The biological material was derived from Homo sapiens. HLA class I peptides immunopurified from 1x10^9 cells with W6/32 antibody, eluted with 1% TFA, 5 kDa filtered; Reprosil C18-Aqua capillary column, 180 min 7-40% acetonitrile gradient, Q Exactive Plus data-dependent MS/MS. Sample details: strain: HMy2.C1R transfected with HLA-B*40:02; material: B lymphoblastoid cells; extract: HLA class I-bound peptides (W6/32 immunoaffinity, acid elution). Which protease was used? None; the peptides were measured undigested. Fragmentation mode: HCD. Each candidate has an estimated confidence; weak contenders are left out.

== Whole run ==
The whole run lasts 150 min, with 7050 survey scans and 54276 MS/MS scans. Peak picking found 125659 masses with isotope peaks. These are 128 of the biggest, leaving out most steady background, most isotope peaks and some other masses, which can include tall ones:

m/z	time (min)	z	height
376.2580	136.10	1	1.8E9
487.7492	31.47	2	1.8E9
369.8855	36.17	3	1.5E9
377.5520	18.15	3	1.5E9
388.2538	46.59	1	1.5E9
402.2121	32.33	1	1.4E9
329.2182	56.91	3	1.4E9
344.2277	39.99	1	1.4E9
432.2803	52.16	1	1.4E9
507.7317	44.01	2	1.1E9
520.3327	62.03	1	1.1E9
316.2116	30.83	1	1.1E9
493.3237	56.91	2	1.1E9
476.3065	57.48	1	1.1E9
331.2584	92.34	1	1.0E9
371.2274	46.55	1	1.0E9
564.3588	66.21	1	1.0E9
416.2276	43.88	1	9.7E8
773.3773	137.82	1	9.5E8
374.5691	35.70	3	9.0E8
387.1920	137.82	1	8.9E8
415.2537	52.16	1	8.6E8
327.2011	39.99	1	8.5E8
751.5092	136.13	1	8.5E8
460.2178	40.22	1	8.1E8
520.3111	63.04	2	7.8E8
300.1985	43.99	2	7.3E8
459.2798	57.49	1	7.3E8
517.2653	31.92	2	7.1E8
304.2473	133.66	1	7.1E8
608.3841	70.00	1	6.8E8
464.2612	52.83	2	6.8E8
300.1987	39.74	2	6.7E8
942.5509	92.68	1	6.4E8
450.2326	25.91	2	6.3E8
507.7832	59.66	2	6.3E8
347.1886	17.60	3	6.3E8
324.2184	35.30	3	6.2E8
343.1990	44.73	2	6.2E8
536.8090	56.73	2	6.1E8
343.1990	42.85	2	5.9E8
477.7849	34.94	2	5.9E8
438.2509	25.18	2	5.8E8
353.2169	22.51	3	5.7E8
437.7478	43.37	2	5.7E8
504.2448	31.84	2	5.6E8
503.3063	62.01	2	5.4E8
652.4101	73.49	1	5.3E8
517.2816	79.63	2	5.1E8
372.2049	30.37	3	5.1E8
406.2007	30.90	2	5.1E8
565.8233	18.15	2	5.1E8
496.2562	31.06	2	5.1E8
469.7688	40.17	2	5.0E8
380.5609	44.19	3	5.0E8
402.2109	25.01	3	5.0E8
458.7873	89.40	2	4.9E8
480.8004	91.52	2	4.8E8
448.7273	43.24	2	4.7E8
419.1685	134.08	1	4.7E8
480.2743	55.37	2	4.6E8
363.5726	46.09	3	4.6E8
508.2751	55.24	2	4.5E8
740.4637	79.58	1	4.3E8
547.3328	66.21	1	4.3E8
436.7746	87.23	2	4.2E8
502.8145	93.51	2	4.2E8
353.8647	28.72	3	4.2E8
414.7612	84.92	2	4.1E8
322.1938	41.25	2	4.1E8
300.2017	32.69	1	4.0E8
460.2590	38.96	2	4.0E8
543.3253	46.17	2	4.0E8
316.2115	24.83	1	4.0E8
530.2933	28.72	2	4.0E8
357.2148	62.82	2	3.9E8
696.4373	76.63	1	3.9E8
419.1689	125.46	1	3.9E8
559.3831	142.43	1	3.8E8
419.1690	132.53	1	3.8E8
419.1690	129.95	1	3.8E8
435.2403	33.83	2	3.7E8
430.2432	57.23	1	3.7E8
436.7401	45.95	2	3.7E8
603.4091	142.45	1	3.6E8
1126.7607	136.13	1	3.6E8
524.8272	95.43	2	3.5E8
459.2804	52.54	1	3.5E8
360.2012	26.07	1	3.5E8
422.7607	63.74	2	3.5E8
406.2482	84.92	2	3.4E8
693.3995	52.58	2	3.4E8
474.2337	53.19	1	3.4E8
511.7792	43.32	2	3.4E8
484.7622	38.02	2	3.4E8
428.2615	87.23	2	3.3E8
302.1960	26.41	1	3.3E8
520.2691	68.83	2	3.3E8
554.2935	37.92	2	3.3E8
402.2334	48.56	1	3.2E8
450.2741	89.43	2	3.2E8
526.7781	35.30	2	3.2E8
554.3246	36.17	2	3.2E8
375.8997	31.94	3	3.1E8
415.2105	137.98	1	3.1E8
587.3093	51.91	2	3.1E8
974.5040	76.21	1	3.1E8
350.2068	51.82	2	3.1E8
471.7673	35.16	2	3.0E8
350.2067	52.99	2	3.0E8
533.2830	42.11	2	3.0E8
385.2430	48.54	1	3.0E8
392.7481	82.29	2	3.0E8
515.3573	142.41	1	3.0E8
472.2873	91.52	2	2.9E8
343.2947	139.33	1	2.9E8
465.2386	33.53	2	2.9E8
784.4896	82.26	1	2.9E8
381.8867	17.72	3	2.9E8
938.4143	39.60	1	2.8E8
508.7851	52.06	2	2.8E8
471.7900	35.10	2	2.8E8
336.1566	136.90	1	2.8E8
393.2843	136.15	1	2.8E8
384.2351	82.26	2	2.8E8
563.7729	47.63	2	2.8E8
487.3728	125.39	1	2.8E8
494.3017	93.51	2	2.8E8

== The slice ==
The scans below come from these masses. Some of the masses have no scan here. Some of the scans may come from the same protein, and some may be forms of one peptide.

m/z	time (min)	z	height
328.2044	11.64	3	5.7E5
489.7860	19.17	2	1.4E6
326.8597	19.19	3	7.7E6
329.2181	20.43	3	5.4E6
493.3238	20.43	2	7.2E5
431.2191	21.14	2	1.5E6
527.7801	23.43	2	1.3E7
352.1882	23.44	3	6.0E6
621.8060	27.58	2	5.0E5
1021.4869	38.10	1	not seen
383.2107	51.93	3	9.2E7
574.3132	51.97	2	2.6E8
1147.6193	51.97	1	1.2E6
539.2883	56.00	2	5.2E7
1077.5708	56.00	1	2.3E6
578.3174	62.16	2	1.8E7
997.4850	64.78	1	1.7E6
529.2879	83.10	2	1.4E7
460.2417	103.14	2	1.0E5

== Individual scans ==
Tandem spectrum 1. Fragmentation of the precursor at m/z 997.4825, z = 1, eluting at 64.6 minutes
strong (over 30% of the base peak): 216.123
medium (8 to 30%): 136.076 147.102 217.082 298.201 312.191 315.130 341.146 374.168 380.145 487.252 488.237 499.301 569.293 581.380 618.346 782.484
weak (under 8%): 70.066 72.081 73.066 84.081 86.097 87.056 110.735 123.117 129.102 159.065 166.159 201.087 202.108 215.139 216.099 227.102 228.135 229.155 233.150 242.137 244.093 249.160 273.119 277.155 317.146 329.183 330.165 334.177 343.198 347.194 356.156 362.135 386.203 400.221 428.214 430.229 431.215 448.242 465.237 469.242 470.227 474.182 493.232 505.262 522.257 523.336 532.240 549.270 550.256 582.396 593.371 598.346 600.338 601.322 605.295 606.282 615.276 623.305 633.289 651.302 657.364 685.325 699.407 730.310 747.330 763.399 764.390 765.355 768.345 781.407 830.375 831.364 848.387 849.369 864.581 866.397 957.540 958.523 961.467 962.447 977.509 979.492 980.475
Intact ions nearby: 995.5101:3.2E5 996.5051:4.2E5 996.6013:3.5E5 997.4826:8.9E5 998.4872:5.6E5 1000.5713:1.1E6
Rank 1: SEYLGTNTL - 0.99
Protein: Zinc finger protein 597 (ZNF597, Q96LX8)
Labelled peaks:
imm L/I	86.097
imm N	87.056
imm Y	136.076
y2-H2O	215.139
b2	217.082
y2	233.150
int(GTN)	273.119
int(TNT)	317.146
y3-H2O	329.183
int(YLG)	334.177
y3	347.194
int(GTNT)	374.168
b3	380.145
int(LGTN)	386.203
y4-H2O	430.229
y4-NH3	431.215
y4	448.242
a4	465.237
y5-H2O	487.252
y5-NH3	488.237
b4	493.232
y5	505.262
a5	522.257
b5-H2O	532.240
b5	550.256
y6-H2O	600.338
y6-NH3	601.322
y6	618.346
a6	623.305
b6-H2O	633.289
b6	651.302
b7-H2O	747.330
y7-H2O	763.399
y7-NH3	764.390
b7	765.355
y7	781.407
b8-H2O	848.387
b8-NH3	849.369
b8	866.397
parent-H2O	979.492
parent-NH3	980.475
Likely interfering peptide: AENIPENPL, charge 1, m/z 996.50; its peaks: b2 201.087, y2 229.155, b3 315.130, y3 343.198, b4 428.214, y5 569.293

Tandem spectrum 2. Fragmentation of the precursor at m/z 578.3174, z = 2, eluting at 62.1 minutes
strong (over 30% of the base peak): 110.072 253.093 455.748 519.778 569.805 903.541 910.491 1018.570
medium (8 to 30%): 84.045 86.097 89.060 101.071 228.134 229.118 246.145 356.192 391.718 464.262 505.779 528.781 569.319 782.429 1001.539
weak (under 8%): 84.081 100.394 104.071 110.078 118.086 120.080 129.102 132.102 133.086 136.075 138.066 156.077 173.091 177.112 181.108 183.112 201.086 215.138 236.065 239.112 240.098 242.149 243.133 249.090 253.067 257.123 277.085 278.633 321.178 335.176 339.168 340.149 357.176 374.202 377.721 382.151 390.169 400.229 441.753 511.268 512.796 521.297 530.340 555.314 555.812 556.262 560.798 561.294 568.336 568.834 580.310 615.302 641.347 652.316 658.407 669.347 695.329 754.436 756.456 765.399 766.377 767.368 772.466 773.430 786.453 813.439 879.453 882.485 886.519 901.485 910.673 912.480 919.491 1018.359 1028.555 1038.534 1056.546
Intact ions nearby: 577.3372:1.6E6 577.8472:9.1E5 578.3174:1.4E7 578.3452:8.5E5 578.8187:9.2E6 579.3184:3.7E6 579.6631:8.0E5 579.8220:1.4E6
Rank 1: HDFRLIQQV - 0.99
Protein: ATP-binding cassette sub-family F member 2 (ABCF2, Q9UG63)
Labelled peaks:
imm Q-NH3	84.045
imm L/I	86.097
imm Q	101.071
imm H	110.072
y1	118.086
imm F	120.080
y2-H2O	228.134
y2-NH3	229.118
int(IQ)	242.149
y2	246.145
b2	253.093
int(QQ)	257.123
b4++	278.633
b5++	335.176
y3-H2O	356.192
y3-NH3	357.176
y3	374.202
b3-H2O	382.151
b6++	391.718
b7++	455.748
b8-NH3++	511.268
b8++	519.778
b4	556.262
parent-NH3++	569.805
a5	641.347
b5-NH3	652.316
b5	669.347
a6	754.436
b6-NH3	765.399
b6	782.429
y7-NH3	886.519
y7	903.541
b7	910.491
y8-NH3	1001.539
y8	1018.570

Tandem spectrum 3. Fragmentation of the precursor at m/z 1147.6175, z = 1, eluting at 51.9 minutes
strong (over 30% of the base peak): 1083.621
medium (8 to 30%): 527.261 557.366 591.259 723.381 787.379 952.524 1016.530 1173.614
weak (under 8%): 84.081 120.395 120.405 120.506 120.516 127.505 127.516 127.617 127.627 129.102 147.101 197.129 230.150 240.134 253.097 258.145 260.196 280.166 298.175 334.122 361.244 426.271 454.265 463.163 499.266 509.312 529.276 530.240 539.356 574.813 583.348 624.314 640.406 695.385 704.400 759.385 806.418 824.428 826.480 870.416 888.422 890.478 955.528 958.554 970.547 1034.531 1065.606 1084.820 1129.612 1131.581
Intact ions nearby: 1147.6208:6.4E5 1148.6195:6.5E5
Rank 1: KEWM[Oxidation]PVTKL - 0.99
Protein: Small ribosomal subunit protein uS5 (RPS2, P15880)
Labelled peaks:
imm K-NH3	84.081
a2	230.150
b2	258.145
y2	260.196
int(PVT-H2O)	280.166
int(PVT)	298.175
y3	361.244
int(PVTK)	426.271
int(EWM[Oxidation])	463.163
b4-CH4SO	527.261
int(WM[Oxidation]PV)	530.240
y5-H2O	539.356
y5	557.366
b4	591.259
b5-CH4SO	624.314
y6-CH4SO	640.406
y6	704.400
b6-CH4SO	723.381
a6	759.385
b6	787.379
b7-CH4SO	824.428
y7-CH4SO	826.480
b7-H2O	870.416
b7	888.422
y7	890.478
b8-CH4SO	952.524
y8-CH4SO	955.528
b8	1016.530
parent-CH4SO	1083.621
parent-H2O	1129.612

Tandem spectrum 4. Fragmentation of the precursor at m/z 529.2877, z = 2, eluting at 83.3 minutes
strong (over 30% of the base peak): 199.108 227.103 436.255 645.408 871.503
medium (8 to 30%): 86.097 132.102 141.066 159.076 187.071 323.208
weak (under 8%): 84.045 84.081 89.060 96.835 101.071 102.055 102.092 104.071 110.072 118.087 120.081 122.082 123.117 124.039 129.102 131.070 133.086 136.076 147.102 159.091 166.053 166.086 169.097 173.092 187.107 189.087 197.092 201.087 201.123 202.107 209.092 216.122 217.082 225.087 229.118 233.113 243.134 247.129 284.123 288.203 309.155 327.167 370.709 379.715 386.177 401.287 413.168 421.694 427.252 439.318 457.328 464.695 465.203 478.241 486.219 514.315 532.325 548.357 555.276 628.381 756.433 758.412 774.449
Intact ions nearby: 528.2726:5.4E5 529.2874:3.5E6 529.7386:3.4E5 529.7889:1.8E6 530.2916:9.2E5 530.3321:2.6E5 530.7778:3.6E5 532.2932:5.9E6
Rank 1: GEPEPFLRL - 0.99
Protein: DNA polymerase delta catalytic subunit (POLD1, P28340)
Labelled peaks:
imm E-H2O	84.045
imm L/I	86.097
imm E	102.055
imm F	120.081
y1	132.102
a2	159.076
b2	187.071
int(EP-CO)	199.108
int(EP-H2O)	209.092
int(EP)	227.103
b3	284.123
y2	288.203
y5++	323.208
y3	401.287
b4	413.168
y7-H2O++	427.252
y7++	436.255
int(PFLR)	514.315
y4	548.357
y5-NH3	628.381
y5	645.408
y6-H2O	756.433
y6	774.449
y7	871.503

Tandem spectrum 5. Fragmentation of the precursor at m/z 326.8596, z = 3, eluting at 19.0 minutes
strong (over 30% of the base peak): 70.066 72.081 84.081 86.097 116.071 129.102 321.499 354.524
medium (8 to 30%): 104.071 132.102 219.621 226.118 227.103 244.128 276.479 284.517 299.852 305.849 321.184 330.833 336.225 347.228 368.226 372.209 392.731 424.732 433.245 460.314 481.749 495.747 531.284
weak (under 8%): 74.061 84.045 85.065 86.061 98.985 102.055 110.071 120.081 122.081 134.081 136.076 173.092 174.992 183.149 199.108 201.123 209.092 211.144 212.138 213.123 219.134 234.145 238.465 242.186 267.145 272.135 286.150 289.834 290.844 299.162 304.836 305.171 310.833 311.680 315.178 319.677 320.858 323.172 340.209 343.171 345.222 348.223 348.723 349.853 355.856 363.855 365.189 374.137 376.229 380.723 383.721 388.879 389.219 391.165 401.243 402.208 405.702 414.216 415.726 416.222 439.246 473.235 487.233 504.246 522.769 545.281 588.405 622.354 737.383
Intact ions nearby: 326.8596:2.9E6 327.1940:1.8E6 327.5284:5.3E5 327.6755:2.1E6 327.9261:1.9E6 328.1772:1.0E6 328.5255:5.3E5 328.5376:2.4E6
Rank 1: KDM[Oxidation]KIKSL - 0.99
Protein: Small ribosomal subunit protein uS5 (RPS2, P15880)
Labelled peaks:
imm K-NH3	84.081
imm L/I	86.097
y1	132.102
y2-H2O	201.123
y2	219.134
b2-H2O	226.118
b2-NH3	227.103
b2	244.128
parent-H2O+++	320.858
parent-NH3+++	321.184
y6-CH4SO++	336.225
y3	347.228
y6++	368.226
b6-NH3++	372.209
b3-NH3	374.137
b6++	380.723
int(M[Oxidation]KI)	389.219
b3	391.165
b7-NH3++	415.726
y4	460.314
int(DM[Oxidation]KI)	504.246
y5	588.405

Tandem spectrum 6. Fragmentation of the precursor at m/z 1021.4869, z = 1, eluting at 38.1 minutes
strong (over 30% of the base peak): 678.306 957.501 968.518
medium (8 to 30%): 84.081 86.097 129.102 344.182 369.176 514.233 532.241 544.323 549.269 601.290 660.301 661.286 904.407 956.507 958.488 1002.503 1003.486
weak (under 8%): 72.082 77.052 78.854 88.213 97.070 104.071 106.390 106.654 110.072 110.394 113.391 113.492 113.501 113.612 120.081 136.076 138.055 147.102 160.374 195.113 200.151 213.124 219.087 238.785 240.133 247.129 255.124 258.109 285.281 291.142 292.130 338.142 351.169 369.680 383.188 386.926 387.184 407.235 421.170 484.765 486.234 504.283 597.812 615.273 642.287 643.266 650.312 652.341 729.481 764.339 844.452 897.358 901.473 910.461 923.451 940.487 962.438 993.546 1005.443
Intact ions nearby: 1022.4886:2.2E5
Rank 1: KEYQEPEV - 0.99
Protein: Dual specificity protein kinase TTK (TTK, P33981)
Labelled peaks:
imm V	72.082
imm K-NH3	84.081
imm Y	136.076
y2	247.129
y3	344.182
int(EYQ)	421.170
b4-NH3	532.241
b4	549.269
y5	601.290
a5	650.312
b5-H2O	660.301
b5-NH3	661.286
b5	678.306
y6	764.339
b7	904.407
parent-H2O	1003.486

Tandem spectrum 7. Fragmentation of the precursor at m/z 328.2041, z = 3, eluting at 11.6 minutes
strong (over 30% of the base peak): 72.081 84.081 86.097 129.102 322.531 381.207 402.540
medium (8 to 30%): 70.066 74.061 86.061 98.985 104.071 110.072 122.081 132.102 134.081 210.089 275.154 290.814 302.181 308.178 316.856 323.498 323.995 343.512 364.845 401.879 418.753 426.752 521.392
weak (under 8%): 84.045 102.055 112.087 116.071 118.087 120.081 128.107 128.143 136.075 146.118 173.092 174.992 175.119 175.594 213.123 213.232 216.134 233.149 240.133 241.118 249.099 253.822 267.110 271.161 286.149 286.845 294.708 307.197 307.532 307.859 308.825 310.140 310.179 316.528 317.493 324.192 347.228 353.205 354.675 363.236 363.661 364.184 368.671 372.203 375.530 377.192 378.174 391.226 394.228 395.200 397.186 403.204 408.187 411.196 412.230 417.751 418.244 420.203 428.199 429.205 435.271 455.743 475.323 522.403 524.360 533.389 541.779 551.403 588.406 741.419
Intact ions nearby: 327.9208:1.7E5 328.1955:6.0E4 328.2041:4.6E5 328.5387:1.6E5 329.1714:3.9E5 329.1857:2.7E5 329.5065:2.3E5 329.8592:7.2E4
Rank 1: KEHLKSKL - 0.90
Protein: ATP-binding cassette sub-family F member 2 (ABCF2, Q9UG63)
Labelled peaks:
imm E-H2O	84.045
imm K-NH3	84.081
imm L/I	86.097
imm E	102.055
imm H	110.072
y1	132.102
b2-H2O	240.133
b2-NH3	241.118
y5++	294.708
b5-NH3++	310.179
parent-NH3+++	322.531
y3	347.228
b6-H2O++	353.205
y6++	363.236
b3-H2O	377.192
b3-NH3	378.174
b3	395.200
y7-H2O++	418.753
y4	475.323
y5	588.406

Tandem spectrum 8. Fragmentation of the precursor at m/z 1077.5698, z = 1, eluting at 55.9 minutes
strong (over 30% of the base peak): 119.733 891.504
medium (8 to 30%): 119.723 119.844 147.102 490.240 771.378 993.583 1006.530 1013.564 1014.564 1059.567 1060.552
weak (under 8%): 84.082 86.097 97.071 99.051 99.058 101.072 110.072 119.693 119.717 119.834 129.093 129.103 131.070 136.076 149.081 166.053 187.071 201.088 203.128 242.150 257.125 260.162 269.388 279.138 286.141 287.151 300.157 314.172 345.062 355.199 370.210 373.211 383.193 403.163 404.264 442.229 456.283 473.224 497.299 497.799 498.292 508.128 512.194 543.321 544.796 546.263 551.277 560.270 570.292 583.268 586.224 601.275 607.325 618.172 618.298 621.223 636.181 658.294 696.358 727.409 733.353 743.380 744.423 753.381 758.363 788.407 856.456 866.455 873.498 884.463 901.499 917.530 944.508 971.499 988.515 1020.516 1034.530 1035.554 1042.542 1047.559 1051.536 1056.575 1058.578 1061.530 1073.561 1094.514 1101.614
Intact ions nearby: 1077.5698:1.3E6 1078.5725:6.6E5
Rank 1: GEFRQGLISA - 0.99
Protein: E3 ubiquitin-protein ligase ZNF598 (ZNF598, Q86UK7)
Labelled peaks:
imm L/I	86.097
imm Q	101.072
b2	187.071
b4	490.240
b5-NH3	601.275
b5	618.298
b6-NH3	658.294
y7-NH3	727.409
y7	744.423
b7-NH3	771.378
b7	788.407
y8-H2O	873.498
b8-NH3	884.463
y8	891.504
b8	901.499
b9-NH3	971.499
b9	988.515
parent-H2O	1059.567
parent-NH3	1060.552

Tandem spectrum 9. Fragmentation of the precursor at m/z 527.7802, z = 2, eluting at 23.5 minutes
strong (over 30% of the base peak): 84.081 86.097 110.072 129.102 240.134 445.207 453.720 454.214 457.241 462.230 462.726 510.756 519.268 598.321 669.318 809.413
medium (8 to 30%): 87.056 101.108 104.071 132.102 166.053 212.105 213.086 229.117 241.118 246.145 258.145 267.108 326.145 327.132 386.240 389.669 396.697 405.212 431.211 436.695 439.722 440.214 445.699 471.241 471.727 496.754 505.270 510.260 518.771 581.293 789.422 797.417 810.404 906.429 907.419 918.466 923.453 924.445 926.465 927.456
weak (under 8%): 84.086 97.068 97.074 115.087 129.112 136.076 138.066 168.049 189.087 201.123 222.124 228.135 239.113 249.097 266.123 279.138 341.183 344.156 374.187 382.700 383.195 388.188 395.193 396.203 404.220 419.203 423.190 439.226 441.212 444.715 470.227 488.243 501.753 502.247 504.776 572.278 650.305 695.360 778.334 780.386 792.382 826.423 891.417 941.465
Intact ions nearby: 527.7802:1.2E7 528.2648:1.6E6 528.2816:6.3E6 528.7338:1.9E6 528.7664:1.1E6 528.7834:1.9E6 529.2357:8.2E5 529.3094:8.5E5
Rank 1: KEKPDPNNL - 0.99
Protein: Branched-chain-amino-acid aminotransferase, cytosolic (BCAT1, P54687)
Labelled peaks:
imm K-NH3	84.081
imm L/I	86.097
imm N	87.056
a1	101.108
y1	132.102
int(PN)	212.105
int(PD)	213.086
y2-H2O	228.135
y2-NH3	229.117
b2-H2O	240.134
b2-NH3	241.118
y2	246.145
b2	258.145
int(PNN)	326.145
int(DPN)	327.132
int(KPD)	341.183
b3	386.240
b7-H2O++	396.203
b7-NH3++	396.697
b7++	405.212
y4-NH3	440.214
b8-NH3++	453.720
y4	457.241
b8++	462.230
int(EKPD)	470.227
parent-H2O++	518.771
parent-NH3++	519.268
b5-NH3	581.293
b5	598.321
y6	669.318
y7-NH3	780.386
b7-NH3	792.382
y7	797.417
b7	809.413
b8-NH3	906.429
b8	923.453
y8	926.465

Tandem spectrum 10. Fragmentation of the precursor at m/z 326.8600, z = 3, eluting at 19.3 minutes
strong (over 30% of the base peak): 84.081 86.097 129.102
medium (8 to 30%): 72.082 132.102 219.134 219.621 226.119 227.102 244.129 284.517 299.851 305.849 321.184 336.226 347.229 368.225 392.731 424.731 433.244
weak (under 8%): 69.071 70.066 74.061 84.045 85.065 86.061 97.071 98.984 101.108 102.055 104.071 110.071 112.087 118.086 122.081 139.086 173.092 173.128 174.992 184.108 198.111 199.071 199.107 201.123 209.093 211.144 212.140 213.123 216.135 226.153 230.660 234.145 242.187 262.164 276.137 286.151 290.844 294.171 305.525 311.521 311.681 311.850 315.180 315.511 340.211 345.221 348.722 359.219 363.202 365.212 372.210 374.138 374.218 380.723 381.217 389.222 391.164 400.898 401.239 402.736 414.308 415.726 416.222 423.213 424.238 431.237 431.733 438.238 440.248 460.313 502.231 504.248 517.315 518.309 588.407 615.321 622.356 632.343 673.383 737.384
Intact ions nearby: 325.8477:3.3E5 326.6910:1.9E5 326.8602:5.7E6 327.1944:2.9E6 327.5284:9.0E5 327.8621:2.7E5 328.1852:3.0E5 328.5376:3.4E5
The same precursor as scan 5 and at about the same time. Shared peaks include scan 5's b3, b6++, y1, y2, y3, y4, y5 and y6++.
Rank 1: KDM[Oxidation]KIKSL - 0.99
Protein: Small ribosomal subunit protein uS5 (RPS2, P15880)
Labelled peaks:
imm K-NH3	84.081
imm L/I	86.097
a1	101.108
y1	132.102
y2-H2O	201.123
a2	216.135
y2	219.134
b2-H2O	226.119
b2-NH3	227.102
y4++	230.660
b2	244.129
parent-CH4SO+++	305.525
parent-NH3+++	321.184
y6-CH4SO++	336.226
y3	347.229
y6-H2O++	359.219
y6++	368.225
b6-NH3++	372.210
b3-NH3	374.138
b6++	380.723
int(M[Oxidation]KI)	389.222
b3	391.164
b7-NH3++	415.726
b7++	424.238
y4	460.313
b4-NH3	502.231
int(DM[Oxidation]KI)	504.248
int(M[Oxidation]KIK)	517.315
y5	588.407
b5-NH3	615.321
b5	632.343

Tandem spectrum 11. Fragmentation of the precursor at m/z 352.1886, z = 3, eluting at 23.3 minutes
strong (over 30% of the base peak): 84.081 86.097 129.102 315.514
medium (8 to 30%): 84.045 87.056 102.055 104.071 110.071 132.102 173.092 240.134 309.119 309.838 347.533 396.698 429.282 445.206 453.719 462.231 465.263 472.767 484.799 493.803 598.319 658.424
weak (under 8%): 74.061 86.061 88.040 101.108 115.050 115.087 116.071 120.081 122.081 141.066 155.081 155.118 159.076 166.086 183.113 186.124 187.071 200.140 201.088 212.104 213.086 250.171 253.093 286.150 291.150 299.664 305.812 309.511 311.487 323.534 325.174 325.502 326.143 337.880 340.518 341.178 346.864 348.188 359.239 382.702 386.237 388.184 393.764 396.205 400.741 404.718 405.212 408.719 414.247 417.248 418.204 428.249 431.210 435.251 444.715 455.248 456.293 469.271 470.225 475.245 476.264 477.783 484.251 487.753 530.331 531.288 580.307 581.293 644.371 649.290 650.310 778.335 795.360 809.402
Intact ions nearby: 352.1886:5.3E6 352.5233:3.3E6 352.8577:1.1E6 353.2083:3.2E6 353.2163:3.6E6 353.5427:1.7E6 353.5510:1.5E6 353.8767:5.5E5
Same neutral mass as scan 9, in a different charge state and at about the same time. Shared peaks include scan 9's b3, b5, b7, b7++, b8++ and y1.
Rank 1: KEKPDPNNL - 0.99
Protein: Branched-chain-amino-acid aminotransferase, cytosolic (BCAT1, P54687)
Labelled peaks:
imm E-H2O	84.045
imm K-NH3	84.081
imm L/I	86.097
imm N	87.056
imm D	88.040
a1	101.108
imm E	102.055
y1	132.102
b2-H2O	240.134
b5-NH3++	291.150
b5++	299.664
int(PNN)	326.143
int(KPD)	341.178
b6++	348.188
b3	386.237
b7-H2O++	396.205
b7-NH3++	396.698
b7++	405.212
b8-NH3++	453.719
b8++	462.231
int(EKPD)	470.225
b5-H2O	580.307
b5-NH3	581.293
b5	598.319
b7	809.402

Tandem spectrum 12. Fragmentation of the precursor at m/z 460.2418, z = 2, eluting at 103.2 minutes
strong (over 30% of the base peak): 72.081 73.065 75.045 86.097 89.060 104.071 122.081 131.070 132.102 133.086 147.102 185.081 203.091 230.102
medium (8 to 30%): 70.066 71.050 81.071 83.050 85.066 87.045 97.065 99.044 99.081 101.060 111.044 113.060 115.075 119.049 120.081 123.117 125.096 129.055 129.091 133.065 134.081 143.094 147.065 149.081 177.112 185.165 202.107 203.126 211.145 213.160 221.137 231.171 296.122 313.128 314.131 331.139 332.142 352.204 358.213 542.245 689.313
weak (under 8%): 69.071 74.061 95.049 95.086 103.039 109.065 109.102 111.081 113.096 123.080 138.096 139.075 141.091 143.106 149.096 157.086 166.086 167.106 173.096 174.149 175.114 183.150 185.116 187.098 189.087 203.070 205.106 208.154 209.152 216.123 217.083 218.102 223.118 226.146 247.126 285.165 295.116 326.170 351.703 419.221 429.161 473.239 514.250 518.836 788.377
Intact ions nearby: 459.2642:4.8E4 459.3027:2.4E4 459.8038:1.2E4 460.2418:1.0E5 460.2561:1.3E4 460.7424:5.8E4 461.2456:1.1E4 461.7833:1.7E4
Rank 1: SEDPLFVL - 0.95
Protein: DNA polymerase delta catalytic subunit (POLD1, P28340)
Labelled peaks:
imm P	70.066
imm V	72.081
imm L/I	86.097
imm F	120.081
y1	132.102
a2	189.087
y2-H2O	213.160
b2	217.083
y2	231.171
b4	429.161
a5	514.250
b5	542.245
b6	689.313
b7	788.377

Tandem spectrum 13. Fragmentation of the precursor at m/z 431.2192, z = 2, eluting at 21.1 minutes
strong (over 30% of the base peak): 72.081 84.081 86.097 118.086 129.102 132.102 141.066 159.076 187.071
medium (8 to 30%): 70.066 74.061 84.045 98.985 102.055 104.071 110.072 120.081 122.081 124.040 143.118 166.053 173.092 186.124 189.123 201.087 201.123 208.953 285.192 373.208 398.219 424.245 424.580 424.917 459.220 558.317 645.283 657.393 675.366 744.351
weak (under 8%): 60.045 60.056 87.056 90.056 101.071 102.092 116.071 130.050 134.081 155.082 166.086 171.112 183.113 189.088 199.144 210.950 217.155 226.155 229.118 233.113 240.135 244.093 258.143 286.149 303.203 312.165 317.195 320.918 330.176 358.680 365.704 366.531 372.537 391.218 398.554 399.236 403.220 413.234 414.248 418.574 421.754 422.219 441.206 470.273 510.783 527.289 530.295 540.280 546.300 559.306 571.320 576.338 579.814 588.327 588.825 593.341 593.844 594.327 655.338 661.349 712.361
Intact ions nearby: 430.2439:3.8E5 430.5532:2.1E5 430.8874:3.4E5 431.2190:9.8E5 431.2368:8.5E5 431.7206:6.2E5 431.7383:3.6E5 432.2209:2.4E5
Rank 1: GEGGSKEVV - 0.90
Protein: Branched-chain-amino-acid aminotransferase, cytosolic (BCAT1, P54687)
Labelled peaks:
imm S	60.045
imm V	72.081
imm E-H2O	84.045
imm K-NH3	84.081
imm E	102.055
y1	118.086
a2	159.076
b2	187.071
y2-H2O	199.144
y2	217.155
b3	244.093
int(GGSK)	330.176
parent-H2O++	422.219
b7	645.283
y7	675.366
b8	744.351

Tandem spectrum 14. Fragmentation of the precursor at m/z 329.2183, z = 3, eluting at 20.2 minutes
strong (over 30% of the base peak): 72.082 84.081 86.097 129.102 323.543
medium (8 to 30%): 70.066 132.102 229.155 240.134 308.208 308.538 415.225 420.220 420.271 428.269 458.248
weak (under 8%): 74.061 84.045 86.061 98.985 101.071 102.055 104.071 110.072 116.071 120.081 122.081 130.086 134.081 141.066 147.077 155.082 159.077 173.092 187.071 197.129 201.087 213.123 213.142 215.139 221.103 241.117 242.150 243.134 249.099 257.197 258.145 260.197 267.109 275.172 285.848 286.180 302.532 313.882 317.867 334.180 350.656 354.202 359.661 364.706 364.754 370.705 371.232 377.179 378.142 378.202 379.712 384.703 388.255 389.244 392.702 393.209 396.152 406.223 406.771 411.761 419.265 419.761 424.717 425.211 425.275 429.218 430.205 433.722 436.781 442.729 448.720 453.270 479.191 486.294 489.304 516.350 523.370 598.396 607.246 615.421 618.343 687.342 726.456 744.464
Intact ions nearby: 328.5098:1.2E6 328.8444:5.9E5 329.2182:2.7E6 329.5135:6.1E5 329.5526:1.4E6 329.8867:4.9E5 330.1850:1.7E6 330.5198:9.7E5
Rank 1: KELVKKQL - 0.99
Protein: Ribosomal RNA processing protein 36 homolog (RRP36, Q96EU6)
Labelled peaks:
imm V	72.082
imm E-H2O	84.045
imm K-NH3	84.081
imm L/I	86.097
imm Q	101.071
imm E	102.055
y1	132.102
b2-H2O	240.134
b2-NH3	241.117
y2-H2O	242.150
y2-NH3	243.134
int(KK)	257.197
b2	258.145
y5++	308.208
parent-NH3+++	323.543
b3-NH3	354.202
y6++	364.754
b3	371.232
y3	388.255
b7-NH3++	419.265
y7-H2O++	420.271
b4-NH3	453.270
y4	516.350
b5	598.396
y5	615.421

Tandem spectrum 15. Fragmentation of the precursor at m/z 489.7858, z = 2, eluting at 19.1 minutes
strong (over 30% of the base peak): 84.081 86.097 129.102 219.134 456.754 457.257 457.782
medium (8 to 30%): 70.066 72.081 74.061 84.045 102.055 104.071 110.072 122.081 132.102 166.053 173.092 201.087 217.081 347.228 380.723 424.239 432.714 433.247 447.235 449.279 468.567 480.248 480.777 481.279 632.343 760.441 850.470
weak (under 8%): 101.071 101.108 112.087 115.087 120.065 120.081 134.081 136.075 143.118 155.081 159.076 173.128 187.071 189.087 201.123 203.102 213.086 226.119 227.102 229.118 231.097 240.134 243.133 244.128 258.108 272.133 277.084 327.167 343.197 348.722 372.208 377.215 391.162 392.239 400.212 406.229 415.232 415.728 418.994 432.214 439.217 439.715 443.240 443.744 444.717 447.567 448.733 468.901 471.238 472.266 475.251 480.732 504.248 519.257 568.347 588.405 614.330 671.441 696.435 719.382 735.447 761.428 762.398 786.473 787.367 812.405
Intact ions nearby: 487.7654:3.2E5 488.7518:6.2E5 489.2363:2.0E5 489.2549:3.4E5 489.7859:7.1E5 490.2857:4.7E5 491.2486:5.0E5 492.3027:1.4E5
The same neutral mass as scan 5, in a different charge state and at about the same time. The peaks in common include scan 5's b2, b3, b6++, y1, y2, y3 and y5.
Rank 1: KDM[Oxidation]KIKSL - 0.99
Protein: Small ribosomal subunit protein uS5 (RPS2, P15880)
Labelled peaks:
imm K-NH3	84.081
imm L/I	86.097
a1	101.108
y1	132.102
y2-H2O	201.123
y2	219.134
b2-H2O	226.119
b2-NH3	227.102
b2	244.128
b3-CH4SO	327.167
y3	347.228
b6-NH3++	372.208
b6++	380.723
b3	391.162
b7-H2O++	415.232
b7-NH3++	415.728
b7++	424.239
parent-H2O++	480.777
parent-NH3++	481.279
int(DM[Oxidation]KI)	504.248
b4	519.257
b5-CH4SO	568.347
y5	588.405
b5-H2O	614.330
b5	632.343
y6-CH4SO	671.441
b6-CH4SO	696.435
y6	735.447
b6	760.441
y7-CH4SO	786.473
y7	850.470

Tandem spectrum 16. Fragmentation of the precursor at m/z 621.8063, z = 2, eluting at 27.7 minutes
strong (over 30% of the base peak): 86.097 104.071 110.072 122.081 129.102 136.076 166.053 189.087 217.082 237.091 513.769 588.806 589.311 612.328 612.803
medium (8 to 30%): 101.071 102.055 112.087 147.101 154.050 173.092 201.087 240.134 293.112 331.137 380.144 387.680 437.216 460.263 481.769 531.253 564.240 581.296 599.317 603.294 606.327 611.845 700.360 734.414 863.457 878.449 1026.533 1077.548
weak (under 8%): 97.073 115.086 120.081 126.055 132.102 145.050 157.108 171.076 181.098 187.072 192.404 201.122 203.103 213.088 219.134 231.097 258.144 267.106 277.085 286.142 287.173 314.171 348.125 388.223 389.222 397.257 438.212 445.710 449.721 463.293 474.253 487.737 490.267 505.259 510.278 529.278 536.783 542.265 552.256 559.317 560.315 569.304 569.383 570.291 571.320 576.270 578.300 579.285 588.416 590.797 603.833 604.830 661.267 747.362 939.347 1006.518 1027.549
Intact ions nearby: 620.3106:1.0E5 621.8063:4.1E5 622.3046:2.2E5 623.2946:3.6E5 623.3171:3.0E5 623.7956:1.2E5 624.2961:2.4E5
Rank 1: SEYEKKLQAM[Oxidation] - 0.99
Protein: Kinesin-like protein KIF21A (KIF21A, Q7Z4S6)
Labelled peaks:
imm L/I	86.097
imm Q	101.071
imm E	102.055
imm Y	136.076
y1	166.053
y2-CH4SO	173.092
a2	189.087
b2	217.082
y2	237.091
int(EK-H2O)	240.134
int(EK)	258.144
int(EY)	293.112
y3-NH3	348.125
b3	380.144
y8-CH4SO++	481.769
y8-NH3++	505.259
y8++	513.769
y9++	578.300
y5-NH3	589.311
y5	606.327
parent-H2O++	612.803
y6	734.414
b6-H2O	747.362
y7	863.457
b7	878.449
b8	1006.518
y8	1026.533
b9	1077.548

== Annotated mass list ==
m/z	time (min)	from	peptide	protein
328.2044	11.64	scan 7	KEHLKSKL	ABCF2
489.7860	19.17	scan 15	KDM[Oxidation]KIKSL	RPS2
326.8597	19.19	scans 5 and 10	KDM[Oxidation]KIKSL	RPS2
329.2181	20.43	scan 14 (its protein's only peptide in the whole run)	KELVKKQL	RRP36 (rests on one peptide)
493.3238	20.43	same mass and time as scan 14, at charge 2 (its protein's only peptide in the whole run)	KELVKKQL	RRP36 (rests on one peptide)
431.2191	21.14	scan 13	GEGGSKEVV	BCAT1
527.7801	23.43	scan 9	KEKPDPNNL	BCAT1
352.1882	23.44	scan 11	KEKPDPNNL	BCAT1
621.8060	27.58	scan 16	SEYEKKLQAM[Oxidation]	KIF21A
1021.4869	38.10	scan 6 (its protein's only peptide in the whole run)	KEYQEPEV	TTK (rests on one peptide)
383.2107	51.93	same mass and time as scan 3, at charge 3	KEWM[Oxidation]PVTKL	RPS2
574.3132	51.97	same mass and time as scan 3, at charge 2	KEWM[Oxidation]PVTKL	RPS2
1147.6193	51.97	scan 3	KEWM[Oxidation]PVTKL	RPS2
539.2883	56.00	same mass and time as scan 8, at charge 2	GEFRQGLISA	ZNF598
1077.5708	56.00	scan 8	GEFRQGLISA	ZNF598
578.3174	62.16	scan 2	HDFRLIQQV	ABCF2
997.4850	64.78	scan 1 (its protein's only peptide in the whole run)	SEYLGTNTL	ZNF597 (rests on one peptide)
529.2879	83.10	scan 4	GEPEPFLRL	POLD1
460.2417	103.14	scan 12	SEDPLFVL	POLD1

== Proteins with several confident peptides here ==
- Scans 2 and 7: 2 peptides of ATP-binding cassette sub-family F member 2 (ABCF2, Q9UG63). These scans cover residues 571-579 and 602-609 of its 623 residues.
- Scans 3, 5, 10 and 15: 2 peptides of Small ribosomal subunit protein uS5 (RPS2, P15880). These scans cover residues 58-66 and 71-78 of its 293 residues.
- Scans 4 and 12: 2 peptides of DNA polymerase delta catalytic subunit (POLD1, P28340). These scans cover residues 345-353 and 939-946 of its 1107 residues.
- Scans 9, 11 and 13: 2 peptides of Branched-chain-amino-acid aminotransferase, cytosolic (BCAT1, P54687). These scans cover residues 14-22 and 39-47 of its 386 residues.